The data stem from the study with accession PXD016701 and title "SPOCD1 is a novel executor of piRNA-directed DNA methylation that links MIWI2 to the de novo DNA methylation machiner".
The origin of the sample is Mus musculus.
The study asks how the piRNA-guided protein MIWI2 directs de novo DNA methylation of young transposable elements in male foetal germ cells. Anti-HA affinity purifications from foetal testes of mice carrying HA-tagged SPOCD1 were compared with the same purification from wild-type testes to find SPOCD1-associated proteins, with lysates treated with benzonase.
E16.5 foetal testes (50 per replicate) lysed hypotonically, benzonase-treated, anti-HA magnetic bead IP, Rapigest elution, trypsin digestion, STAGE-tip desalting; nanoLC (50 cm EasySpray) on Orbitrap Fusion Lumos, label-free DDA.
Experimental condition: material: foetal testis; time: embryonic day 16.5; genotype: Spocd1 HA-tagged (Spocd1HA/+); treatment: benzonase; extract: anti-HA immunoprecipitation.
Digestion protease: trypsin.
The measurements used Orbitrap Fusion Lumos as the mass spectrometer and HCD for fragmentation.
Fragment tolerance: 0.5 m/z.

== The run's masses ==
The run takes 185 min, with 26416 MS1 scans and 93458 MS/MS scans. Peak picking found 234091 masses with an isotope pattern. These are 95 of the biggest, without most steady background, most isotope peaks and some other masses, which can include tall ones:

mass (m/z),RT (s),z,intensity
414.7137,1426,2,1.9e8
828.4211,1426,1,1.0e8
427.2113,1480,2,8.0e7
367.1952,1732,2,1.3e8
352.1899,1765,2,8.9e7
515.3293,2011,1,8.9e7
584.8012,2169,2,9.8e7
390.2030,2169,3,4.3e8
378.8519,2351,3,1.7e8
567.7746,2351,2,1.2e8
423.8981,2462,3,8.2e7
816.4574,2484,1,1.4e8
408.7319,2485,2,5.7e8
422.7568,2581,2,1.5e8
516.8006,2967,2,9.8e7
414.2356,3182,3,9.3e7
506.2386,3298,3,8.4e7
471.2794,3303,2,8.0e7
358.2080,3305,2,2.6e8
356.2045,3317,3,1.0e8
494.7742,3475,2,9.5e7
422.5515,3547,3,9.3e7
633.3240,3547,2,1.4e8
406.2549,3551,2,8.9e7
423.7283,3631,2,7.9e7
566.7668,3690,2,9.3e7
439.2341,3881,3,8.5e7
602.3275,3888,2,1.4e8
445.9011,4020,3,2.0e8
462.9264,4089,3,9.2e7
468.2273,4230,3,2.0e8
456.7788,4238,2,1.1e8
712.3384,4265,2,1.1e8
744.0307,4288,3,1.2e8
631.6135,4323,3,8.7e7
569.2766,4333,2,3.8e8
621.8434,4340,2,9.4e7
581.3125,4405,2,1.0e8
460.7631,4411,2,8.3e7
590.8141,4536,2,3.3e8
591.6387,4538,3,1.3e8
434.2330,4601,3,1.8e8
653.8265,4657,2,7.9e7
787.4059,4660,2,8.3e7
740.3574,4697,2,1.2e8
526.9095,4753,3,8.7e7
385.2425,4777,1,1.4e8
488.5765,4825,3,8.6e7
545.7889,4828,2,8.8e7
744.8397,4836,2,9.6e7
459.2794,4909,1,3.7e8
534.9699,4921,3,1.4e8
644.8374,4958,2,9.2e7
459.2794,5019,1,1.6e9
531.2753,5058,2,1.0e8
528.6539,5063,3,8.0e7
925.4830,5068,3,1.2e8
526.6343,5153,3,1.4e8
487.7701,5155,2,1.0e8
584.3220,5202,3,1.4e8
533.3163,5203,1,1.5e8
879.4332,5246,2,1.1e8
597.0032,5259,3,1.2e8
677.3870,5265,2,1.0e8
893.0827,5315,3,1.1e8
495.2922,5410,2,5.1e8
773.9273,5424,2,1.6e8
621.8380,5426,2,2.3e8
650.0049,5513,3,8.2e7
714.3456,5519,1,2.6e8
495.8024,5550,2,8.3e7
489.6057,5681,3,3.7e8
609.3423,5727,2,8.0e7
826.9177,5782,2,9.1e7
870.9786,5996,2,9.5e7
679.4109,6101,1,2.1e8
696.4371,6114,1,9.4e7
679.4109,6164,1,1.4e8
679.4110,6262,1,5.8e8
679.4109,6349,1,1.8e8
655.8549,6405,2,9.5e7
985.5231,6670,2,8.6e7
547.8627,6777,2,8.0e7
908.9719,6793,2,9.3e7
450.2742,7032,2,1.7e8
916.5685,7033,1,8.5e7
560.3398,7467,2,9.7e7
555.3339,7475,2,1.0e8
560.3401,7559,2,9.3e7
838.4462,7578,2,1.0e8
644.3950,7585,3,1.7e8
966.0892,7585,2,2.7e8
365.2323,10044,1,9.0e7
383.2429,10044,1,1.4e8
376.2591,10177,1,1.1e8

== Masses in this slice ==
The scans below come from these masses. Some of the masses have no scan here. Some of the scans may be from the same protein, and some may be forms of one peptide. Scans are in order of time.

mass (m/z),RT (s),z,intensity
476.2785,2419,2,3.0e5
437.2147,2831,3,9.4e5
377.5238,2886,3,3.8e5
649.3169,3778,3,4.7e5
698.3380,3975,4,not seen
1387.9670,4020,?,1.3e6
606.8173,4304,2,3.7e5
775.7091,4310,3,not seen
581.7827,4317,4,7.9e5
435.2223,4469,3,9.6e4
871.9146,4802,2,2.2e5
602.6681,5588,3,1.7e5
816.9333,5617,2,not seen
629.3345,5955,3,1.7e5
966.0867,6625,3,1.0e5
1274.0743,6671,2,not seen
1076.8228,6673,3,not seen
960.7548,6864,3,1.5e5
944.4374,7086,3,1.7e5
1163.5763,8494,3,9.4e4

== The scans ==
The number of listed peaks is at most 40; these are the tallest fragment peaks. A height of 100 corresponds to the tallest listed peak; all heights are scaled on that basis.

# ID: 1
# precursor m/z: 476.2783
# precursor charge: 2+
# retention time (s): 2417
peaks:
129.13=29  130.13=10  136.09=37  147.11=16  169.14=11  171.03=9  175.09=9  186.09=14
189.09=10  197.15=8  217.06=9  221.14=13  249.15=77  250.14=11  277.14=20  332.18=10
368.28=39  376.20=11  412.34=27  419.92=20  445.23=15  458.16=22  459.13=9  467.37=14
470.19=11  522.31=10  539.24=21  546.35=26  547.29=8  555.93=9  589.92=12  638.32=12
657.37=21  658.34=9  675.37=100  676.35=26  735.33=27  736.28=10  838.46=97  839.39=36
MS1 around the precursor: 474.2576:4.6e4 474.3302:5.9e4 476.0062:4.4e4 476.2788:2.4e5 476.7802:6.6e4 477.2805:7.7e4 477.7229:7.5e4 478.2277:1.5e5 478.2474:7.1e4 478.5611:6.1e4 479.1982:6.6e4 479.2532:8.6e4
Best hit: IYETLGKK (confident, 99%)
Annotation: 147.11 = y1 | 332.18 = y3 | 445.23 = y4 | 546.35 = y5 | 675.37 = y6 | 838.46 = y7 | 419.92 = y7++ | 277.14 = b2 | 129.13 = y1-H2O | 657.37 = y6-H2O | 249.15 = a2 | 467.37 = precursor-H2O++ | 136.09 = Y immonium | 547.29 = y5 13C | 676.35 = y6 13C | 839.39 = y7 13C

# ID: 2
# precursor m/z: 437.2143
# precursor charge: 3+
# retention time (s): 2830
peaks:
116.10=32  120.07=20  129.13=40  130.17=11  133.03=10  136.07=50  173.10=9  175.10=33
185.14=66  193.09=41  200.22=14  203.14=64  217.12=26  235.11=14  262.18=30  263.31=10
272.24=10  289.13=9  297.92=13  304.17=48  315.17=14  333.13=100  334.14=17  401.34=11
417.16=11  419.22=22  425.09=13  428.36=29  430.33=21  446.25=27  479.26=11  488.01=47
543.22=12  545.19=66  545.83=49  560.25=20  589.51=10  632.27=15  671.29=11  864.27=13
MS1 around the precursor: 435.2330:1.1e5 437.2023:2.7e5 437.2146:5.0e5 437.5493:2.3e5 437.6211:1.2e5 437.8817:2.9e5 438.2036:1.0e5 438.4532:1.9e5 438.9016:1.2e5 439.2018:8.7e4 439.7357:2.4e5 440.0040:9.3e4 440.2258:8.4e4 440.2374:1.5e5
Best hit: AKDFC[+57.0215]QNIASR (confident, 99%)
Annotation: 175.10 = y1 | 262.18 = y2 | 333.13 = y3 | 446.25 = y4 | 560.25 = y5 | 425.09 = y7++ | 200.22 = b2 | 315.17 = b3 | 864.27 = b7 | 671.29 = y6-NH3 | 120.07 = F immonium

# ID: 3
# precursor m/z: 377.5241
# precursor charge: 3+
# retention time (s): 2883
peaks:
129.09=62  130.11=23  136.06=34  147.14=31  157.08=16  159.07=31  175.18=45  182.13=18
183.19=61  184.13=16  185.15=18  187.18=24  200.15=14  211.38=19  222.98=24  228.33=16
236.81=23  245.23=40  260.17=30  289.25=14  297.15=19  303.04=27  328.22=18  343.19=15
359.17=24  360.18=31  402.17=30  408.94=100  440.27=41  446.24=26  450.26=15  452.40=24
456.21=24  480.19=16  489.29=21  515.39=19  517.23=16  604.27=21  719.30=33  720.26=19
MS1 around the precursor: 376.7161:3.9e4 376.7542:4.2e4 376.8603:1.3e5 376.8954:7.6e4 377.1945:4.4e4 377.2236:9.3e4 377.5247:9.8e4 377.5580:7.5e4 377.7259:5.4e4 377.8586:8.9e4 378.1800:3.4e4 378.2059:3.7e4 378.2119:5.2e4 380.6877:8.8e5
Best hit: QVSPDDWKR (confident, 99%)
Annotation: 175.18 = y1 | 489.29 = y3 | 245.23 = y3++ | 604.27 = y4 | 719.30 = y5 | 360.18 = y5++ | 408.94 = y6++ | 452.40 = y7++ | 157.08 = y1-H2O | 297.15 = b3-H2O | 200.15 = a2 | 303.04 = y2 or y4++ | 159.07 = W immonium | 720.26 = y5 13C

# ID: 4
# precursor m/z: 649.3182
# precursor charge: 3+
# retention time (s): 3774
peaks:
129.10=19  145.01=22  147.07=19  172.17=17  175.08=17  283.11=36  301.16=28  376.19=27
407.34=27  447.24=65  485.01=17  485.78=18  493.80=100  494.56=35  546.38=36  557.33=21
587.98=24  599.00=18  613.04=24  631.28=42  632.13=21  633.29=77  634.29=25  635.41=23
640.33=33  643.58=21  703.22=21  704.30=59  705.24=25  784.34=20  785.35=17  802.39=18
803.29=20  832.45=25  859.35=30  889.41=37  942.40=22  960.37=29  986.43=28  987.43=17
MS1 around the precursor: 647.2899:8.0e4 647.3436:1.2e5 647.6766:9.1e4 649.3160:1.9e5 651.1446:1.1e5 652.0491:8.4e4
Best hit: YHLDSSVGTPGQASVAGGSR (confident, 99%)
Annotation: 175.08 = y1 | 376.19 = y4 | 447.24 = y5 | 546.38 = y6 | 633.29 = y7 | 704.30 = y8 | 832.45 = y9 | 889.41 = y10 | 986.43 = y11 | 493.80 = y11++ | 703.22 = b6 | 802.39 = b7 | 859.35 = b8 | 960.37 = b9 | 283.11 = b2-H2O | 784.34 = b7-H2O | 942.40 = b9-H2O | 301.16 = b2 or y3-H2O | 643.58 = precursor-H2O+++ | 634.29 = y7 13C | 705.24 = y8 13C | 987.43 = y11 13C

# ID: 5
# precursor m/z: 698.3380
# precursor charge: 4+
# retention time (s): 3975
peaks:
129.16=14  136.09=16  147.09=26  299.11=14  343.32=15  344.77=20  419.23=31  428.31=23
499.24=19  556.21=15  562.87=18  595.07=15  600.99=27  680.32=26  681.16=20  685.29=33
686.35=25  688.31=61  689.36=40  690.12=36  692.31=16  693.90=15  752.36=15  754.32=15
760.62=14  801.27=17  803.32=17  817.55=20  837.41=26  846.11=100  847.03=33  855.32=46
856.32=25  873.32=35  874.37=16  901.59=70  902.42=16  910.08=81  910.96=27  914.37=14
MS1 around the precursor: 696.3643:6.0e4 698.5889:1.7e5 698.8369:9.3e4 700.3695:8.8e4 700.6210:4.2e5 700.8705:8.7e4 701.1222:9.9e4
Best hit: RLNDGESTVQGNSMLEDRPTSNLEK (confident, 99%)
Annotation: 147.09 = y1 | 595.07 = y10++ | 760.62 = y13++ | 817.55 = y14++ | 846.11 = y15++ | 910.08 = y16++ | 803.32 = y22+++ | 499.24 = b4 | 556.21 = b5 | 685.29 = b6 | 343.32 = b6++ | 873.32 = b8 | 680.32 = b13++ | 754.32 = b7-H2O | 855.32 = b8-H2O | 129.16 = a1 or y1-H2O | 693.90 = precursor-H2O++++ | 856.32 = b8-H2O 13C | 874.37 = b8 13C

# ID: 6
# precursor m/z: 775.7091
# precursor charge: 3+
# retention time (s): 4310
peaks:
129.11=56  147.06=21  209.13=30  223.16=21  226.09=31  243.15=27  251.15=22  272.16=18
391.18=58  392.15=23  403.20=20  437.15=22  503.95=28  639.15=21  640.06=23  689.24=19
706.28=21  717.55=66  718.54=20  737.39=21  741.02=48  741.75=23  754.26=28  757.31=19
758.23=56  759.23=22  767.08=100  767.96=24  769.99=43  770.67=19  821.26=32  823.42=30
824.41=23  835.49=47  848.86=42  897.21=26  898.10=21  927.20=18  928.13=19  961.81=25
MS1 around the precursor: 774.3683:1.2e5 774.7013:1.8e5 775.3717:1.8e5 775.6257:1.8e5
Best hit: NKC[+57.0215]EFLVGVGVDGKDNTVGC[+57.0215]R via the M+1 peak (confident, 99%)
Annotation: 706.28 = y6 | 821.26 = y7 | 503.95 = y9++ | 717.55 = y14++ | 767.08 = y15++ | 823.42 = y16++ | 897.21 = y17++ | 961.81 = y18++ | 737.39 = y20+++ | 243.15 = b2 | 403.20 = b3 | 226.09 = b2-NH3 | 639.15 = y12++ or b18-H2O+++ | 689.24 = y6-NH3 or y13++

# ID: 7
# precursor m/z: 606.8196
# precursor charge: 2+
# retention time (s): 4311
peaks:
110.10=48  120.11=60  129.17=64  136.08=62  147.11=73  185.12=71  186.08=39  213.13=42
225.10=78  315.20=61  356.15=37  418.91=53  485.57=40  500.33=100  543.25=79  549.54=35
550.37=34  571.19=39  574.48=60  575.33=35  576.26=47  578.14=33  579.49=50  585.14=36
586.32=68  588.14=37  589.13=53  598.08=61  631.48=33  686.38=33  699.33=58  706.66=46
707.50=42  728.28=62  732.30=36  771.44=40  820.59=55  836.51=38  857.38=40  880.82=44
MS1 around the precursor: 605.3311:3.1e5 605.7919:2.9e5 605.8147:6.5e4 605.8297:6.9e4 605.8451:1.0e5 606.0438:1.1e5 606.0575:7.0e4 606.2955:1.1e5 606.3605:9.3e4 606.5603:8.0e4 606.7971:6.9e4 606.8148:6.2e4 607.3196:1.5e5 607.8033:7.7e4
Best hit: [-17.0265]-QMLEGKPLADK (fairly confident, 95%)
Annotation: 147.11 = y1 | 543.25 = y5 | 728.28 = y7 | 857.38 = y8 | 356.15 = b3 | 129.17 = y1-H2O | 225.10 = b2-H2O | 598.08 = precursor-H2O++

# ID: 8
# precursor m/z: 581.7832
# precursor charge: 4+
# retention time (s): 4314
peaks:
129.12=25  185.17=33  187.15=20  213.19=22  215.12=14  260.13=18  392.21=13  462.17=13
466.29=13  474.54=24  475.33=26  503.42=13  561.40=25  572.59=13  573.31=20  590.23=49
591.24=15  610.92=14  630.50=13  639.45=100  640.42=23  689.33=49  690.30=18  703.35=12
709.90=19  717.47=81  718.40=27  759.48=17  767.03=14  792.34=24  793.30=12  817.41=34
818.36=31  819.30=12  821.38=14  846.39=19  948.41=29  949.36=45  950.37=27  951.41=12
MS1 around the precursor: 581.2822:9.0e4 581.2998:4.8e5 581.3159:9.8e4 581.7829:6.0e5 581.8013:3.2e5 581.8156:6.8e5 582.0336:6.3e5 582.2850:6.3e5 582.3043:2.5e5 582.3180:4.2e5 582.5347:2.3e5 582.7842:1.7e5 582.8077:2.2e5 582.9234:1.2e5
Best hit: NKC[+57.0215]EFLVGVGVDGKDNTVGC[+57.0215]R (confident, 99%)
Annotation: 392.21 = y3 | 821.38 = y7 | 949.36 = y8 | 561.40 = y10++ | 610.92 = y11++ | 639.45 = y12++ | 717.47 = y14++ | 767.03 = y15++ | 792.34 = b6 | 948.41 = b8 | 630.50 = y12-H2O++ | 215.12 = a2 | 793.30 = b6 13C | 950.37 = y8 13C

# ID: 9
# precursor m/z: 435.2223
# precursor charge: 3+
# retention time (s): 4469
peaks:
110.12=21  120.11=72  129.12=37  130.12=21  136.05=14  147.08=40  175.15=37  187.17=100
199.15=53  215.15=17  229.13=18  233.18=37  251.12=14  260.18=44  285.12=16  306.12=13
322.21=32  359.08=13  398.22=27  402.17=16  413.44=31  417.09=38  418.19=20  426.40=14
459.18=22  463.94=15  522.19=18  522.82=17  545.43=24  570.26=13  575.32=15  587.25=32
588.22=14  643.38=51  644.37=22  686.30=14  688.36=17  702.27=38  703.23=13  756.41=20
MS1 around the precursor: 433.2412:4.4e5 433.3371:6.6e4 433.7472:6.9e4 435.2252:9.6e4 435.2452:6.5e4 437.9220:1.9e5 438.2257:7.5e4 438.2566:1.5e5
Best hit: LFGGNLDQHFR (confident, 99%)
Annotation: 175.15 = y1 | 322.21 = y2 | 459.18 = y3 | 587.25 = y4 | 702.27 = y5 | 522.19 = y9++ | 359.08 = b7++ | 570.26 = y4-NH3 | 233.18 = a2 | 110.12 = H immonium | 120.11 = F immonium | 588.22 = y4 13C | 703.23 = y5 13C

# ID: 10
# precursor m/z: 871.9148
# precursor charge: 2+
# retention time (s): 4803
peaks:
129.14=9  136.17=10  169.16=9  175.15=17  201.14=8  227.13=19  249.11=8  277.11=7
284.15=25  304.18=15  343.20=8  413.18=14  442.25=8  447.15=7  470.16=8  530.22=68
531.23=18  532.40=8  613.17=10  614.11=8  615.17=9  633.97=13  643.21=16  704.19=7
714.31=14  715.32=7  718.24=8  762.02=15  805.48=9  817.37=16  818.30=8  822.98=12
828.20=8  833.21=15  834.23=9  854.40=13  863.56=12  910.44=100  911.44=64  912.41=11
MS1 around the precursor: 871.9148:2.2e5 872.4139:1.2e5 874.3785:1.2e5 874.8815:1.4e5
Best hit: YGPEGEAEPVAIPEER (confident, 99%)
Annotation: 175.15 = y1 | 304.18 = y2 | 530.22 = y4 | 643.21 = y5 | 714.31 = y6 | 910.44 = y8 | 762.02 = y14++ | 447.15 = b4 | 704.19 = b7 | 833.21 = b8 | 615.17 = b6-H2O | 531.23 = y4 13C | 715.32 = y6 13C | 834.23 = b8 13C | 911.44 = y8 13C

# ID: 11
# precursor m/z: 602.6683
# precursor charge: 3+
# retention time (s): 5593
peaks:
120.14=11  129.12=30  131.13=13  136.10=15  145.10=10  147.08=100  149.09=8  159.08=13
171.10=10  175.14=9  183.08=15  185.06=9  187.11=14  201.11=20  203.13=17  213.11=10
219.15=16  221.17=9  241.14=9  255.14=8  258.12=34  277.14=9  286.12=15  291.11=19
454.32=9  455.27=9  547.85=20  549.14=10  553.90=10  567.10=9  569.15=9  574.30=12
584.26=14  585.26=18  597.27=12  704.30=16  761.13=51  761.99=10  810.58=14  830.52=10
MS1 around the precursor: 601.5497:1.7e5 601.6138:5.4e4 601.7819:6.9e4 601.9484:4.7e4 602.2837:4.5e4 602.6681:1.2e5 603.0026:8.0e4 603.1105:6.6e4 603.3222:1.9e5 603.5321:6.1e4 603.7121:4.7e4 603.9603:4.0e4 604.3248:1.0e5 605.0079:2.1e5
Best hit: WVLGGAKPPEEISLGPR (confident, 99%)
Annotation: 175.14 = y1 | 547.85 = y10++ | 704.30 = y14++ | 761.13 = y15++ | 810.58 = y16++ | 286.12 = b2 | 584.26 = b6 | 255.14 = y2-NH3 | 258.12 = a2 | 159.08 = W immonium

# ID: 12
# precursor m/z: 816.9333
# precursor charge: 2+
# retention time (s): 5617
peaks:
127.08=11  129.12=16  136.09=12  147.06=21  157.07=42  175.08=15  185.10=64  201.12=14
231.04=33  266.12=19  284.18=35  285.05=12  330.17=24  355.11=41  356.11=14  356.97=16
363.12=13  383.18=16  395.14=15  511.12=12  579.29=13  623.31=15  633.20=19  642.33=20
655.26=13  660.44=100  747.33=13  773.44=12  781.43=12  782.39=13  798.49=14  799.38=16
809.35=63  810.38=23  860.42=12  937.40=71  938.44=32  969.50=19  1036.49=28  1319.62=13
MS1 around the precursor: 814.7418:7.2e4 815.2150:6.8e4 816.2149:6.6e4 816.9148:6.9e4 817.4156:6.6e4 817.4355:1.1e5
Best hit: ALEPSVVQGEFITSR (confident, 99%)
Annotation: 175.08 = y1 | 363.12 = y3 | 623.31 = y5 | 809.35 = y7 | 937.40 = y8 | 1036.49 = y9 | 1319.62 = y12 | 660.44 = y12++ | 781.43 = y14++ | 185.10 = b2 | 579.29 = b6-H2O | 383.18 = a4 | 157.07 = a2 or y1-H2O | 810.38 = y7 13C | 938.44 = y8 13C

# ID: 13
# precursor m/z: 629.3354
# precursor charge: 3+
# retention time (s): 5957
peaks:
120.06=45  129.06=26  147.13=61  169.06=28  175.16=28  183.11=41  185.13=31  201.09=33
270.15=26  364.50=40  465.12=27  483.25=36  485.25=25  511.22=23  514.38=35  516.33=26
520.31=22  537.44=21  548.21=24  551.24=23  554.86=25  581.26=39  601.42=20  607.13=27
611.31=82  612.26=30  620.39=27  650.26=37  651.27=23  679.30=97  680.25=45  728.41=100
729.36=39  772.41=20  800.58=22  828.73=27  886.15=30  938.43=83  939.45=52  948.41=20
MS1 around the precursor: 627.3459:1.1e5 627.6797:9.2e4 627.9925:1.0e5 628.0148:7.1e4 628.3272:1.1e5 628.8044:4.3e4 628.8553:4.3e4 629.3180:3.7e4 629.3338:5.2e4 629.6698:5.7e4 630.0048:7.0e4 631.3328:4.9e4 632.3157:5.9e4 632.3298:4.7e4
Best hit: HGLWGQPATPLPDVELR (fairly confident, 90%)
Annotation: 175.16 = y1 | 516.33 = y4 | 728.41 = y6 | 938.43 = y8 | 520.31 = y9++ | 551.24 = b5 | 679.30 = b6 | 948.41 = b9 | 270.15 = y2-H2O | 514.38 = b10-H2O++ | 680.25 = b6 13C | 729.36 = y6 13C | 939.45 = y8 13C

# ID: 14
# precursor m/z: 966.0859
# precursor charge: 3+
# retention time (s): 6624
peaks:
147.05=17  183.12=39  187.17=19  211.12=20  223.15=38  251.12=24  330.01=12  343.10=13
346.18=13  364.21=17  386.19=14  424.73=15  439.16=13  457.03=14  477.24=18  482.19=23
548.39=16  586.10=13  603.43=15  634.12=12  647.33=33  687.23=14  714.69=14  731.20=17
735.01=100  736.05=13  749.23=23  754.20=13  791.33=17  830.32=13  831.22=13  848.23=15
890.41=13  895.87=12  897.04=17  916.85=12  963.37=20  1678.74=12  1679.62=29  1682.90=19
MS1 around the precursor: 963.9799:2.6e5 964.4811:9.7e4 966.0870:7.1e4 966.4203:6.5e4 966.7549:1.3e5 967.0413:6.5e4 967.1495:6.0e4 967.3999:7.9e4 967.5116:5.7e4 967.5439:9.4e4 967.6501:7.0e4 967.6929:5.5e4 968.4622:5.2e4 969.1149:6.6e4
Best hit: EM[+15.9949]VEEDVDAALPLPDEDEEDLSEYK (fairly confident, 90%)
Annotation: 147.05 = y1 | 439.16 = y3 | 754.20 = y6 | 735.01 = y12++ | 791.33 = y13++ | 1678.74 = y14 | 634.12 = b5 | 749.23 = b6 | 848.23 = b7 | 424.73 = b7++ | 963.37 = b8 | 482.19 = b8++ | 714.69 = b13++ | 731.20 = b6-H2O | 830.32 = b7-H2O | 477.24 = a4

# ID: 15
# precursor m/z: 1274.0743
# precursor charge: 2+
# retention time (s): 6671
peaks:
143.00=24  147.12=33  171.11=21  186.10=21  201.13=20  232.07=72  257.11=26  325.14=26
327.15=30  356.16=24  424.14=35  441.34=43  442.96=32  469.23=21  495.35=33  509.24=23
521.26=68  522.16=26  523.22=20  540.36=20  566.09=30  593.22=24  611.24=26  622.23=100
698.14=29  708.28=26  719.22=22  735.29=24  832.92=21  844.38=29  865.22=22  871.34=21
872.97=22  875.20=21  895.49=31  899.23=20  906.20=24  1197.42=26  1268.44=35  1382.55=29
Best hit: LGLGQAADYNYLAMGNC[+57.0215]ITC[+57.0215]EGR (confident, 99%)
Annotation: 232.07 = y2 | 521.26 = y4 | 622.23 = y5 | 735.29 = y6 | 895.49 = y7 | 1197.42 = y10 | 1268.44 = y11 | 171.11 = b2 | 469.23 = b5 | 540.36 = b6 | 611.24 = b7 | 593.22 = b7-H2O | 708.28 = b8-H2O | 871.34 = b9-H2O | 143.00 = a2

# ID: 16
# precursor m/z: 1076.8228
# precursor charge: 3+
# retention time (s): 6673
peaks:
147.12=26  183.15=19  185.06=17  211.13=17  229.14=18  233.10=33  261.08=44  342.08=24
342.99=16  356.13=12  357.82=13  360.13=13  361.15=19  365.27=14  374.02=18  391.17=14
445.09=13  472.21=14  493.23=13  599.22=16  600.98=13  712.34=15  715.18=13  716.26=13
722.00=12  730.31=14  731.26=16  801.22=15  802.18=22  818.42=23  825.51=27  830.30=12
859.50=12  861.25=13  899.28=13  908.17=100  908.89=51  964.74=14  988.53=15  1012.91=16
Best hit: EMVEEDVDAALPLPDEDEEDLSEYKFAK via the M+2 peak (fairly confident, 90%)
Annotation: 147.12 = y1 | 365.27 = y3 | 183.15 = y3++ | 493.23 = y4 | 859.50 = y14++ | 908.17 = y15++ | 964.74 = y16++ | 1012.91 = y17++ | 261.08 = b2 | 360.13 = b3 | 342.08 = b3-H2O | 715.18 = b6-H2O | 233.10 = a2

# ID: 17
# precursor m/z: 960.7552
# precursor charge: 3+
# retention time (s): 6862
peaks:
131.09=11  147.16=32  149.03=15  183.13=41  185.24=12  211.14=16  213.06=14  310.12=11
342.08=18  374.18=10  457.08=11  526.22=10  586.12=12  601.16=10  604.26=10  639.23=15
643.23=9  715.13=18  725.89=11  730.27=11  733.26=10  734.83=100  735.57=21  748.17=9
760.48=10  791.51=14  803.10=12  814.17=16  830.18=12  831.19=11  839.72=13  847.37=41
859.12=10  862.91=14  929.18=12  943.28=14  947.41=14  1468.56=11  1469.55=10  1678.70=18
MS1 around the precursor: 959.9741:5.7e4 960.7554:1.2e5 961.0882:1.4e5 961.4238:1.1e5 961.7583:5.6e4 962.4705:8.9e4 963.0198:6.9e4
Against scan 14, this peptide measures about 15.99 Da lighter. Shared peaks include scan 14's y1, y12++, y13++ and y14. Shifted by that mass: scan 14's b6 to 733.26, b8 to 947.41.
Best hit: EMVEEDVDAALPLPDEDEEDLSEYK (fairly confident, 90%)
Annotation: 147.16 = y1 | 310.12 = y2 | 526.22 = y4 | 639.23 = y5 | 1468.56 = y12 | 734.83 = y12++ | 791.51 = y13++ | 1678.70 = y14 | 839.72 = y14++ | 131.09 = b2++ | 733.26 = b6 | 947.41 = b8 | 725.89 = y12-H2O++ | 342.08 = b3-H2O | 715.13 = b6-H2O | 1469.55 = y12 13C

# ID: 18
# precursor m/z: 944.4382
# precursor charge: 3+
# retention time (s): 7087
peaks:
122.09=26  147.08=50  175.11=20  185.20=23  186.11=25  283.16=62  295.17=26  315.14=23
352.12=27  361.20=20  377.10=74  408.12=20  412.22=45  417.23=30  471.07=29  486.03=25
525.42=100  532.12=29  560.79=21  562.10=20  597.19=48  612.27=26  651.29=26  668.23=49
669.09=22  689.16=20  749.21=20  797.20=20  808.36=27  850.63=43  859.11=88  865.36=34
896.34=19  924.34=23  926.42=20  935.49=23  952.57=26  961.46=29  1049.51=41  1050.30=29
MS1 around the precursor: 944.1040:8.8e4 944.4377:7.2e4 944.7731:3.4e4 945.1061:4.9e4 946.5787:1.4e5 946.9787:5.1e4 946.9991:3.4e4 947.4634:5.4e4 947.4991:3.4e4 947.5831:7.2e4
Best hit: M[+15.9949]FGFLGTSGSLPGQEGQAPSGFEDLER via the M+1 peak (confident, 99%)
Annotation: 175.11 = y1 | 417.23 = y3 | 532.12 = y4 | 808.36 = y6 | 865.36 = y7 | 952.57 = y8 | 1049.51 = y9 | 525.42 = y9++ | 560.79 = y10++ | 859.11 = y16++ | 295.17 = b2 | 352.12 = b3 | 612.27 = b5 | 935.49 = y8-NH3 | 651.29 = b6-H2O | 896.34 = b9-H2O

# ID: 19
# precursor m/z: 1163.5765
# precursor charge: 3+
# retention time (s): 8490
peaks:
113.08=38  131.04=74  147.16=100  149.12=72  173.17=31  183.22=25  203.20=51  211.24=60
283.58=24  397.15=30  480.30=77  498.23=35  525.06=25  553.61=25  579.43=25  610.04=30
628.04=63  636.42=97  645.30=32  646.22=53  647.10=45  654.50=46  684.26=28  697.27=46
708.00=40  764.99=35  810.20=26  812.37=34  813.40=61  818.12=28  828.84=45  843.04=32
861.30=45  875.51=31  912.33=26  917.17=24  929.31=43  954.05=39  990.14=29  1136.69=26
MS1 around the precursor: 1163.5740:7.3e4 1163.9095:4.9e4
Best hit: QEGDSEPSVTQIADVVTPLWTVPYTEQLEQK via the M+1 peak (tentative, 60%)
Annotation: 147.16 = y1 | 645.30 = y5 | 875.51 = y7 | 818.12 = y13++ | 917.17 = y15++ | 646.22 = b6 | 929.31 = b9 | 828.84 = b16++ | 912.33 = b9-NH3

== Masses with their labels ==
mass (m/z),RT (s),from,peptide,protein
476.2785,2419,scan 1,IYETLGKK,Myo7a
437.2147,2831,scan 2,AKDFC[+57.0215]QNIASR,Myo7a
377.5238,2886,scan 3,QVSPDDWKR,Myo7a
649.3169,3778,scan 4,YHLDSSVGTPGQASVAGGSR,a variant or close relative of Syde1
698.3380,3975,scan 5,RLNDGESTVQGNSMLEDRPTSNLEK,Myo7a
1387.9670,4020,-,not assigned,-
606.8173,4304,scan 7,[-17.0265]-QMLEGKPLADK,Wrnip1
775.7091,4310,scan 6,NKC[+57.0215]EFLVGVGVDGKDNTVGC[+57.0215]R via the M+1 peak,Trmt2a
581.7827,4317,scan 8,NKC[+57.0215]EFLVGVGVDGKDNTVGC[+57.0215]R,Trmt2a
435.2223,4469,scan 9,LFGGNLDQHFR,Polg
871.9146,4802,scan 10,YGPEGEAEPVAIPEER,Polg
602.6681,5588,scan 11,WVLGGAKPPEEISLGPR,Syde1
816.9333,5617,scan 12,ALEPSVVQGEFITSR,Polg
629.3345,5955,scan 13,HGLWGQPATPLPDVELR,Polg
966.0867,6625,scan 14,EM[+15.9949]VEEDVDAALPLPDEDEEDLSEYK,Myo7a
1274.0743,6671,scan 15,LGLGQAADYNYLAMGNC[+57.0215]ITC[+57.0215]EGR,Myo7a
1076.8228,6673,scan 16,EMVEEDVDAALPLPDEDEEDLSEYKFAK via the M+2 peak,Myo7a
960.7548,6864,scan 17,EMVEEDVDAALPLPDEDEEDLSEYK,Myo7a
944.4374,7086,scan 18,M[+15.9949]FGFLGTSGSLPGQEGQAPSGFEDLER via the M+1 peak,Myo7a
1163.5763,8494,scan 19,QEGDSEPSVTQIADVVTPLWTVPYTEQLEQK via the M+1 peak (uncertain),"Trmt2a, if the peptide is right"

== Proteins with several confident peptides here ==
- Scans 1, 2, 3, 5, 14, 15, 16, 17 and 18: 8 peptides of Unconventional myosin-VIIa (Myo7a, P97479). These scans cover residues 270-292, 946-972, 976-1003, 1074-1081, 1129-1153, 1924-1934 and 2071-2079 of its 2215 residues.
- Scans 4 and 11: 2 peptides of Rho GTPase-activating protein SYDE1 (Syde1, Q9DBZ9) or of its close relatives.
- Scans 9, 10, 12 and 13: 4 peptides of DNA polymerase subunit gamma-1 (Polg, P54099). These scans cover residues 93-109, 113-123, 161-176 and 1061-1075 of its 1218 residues.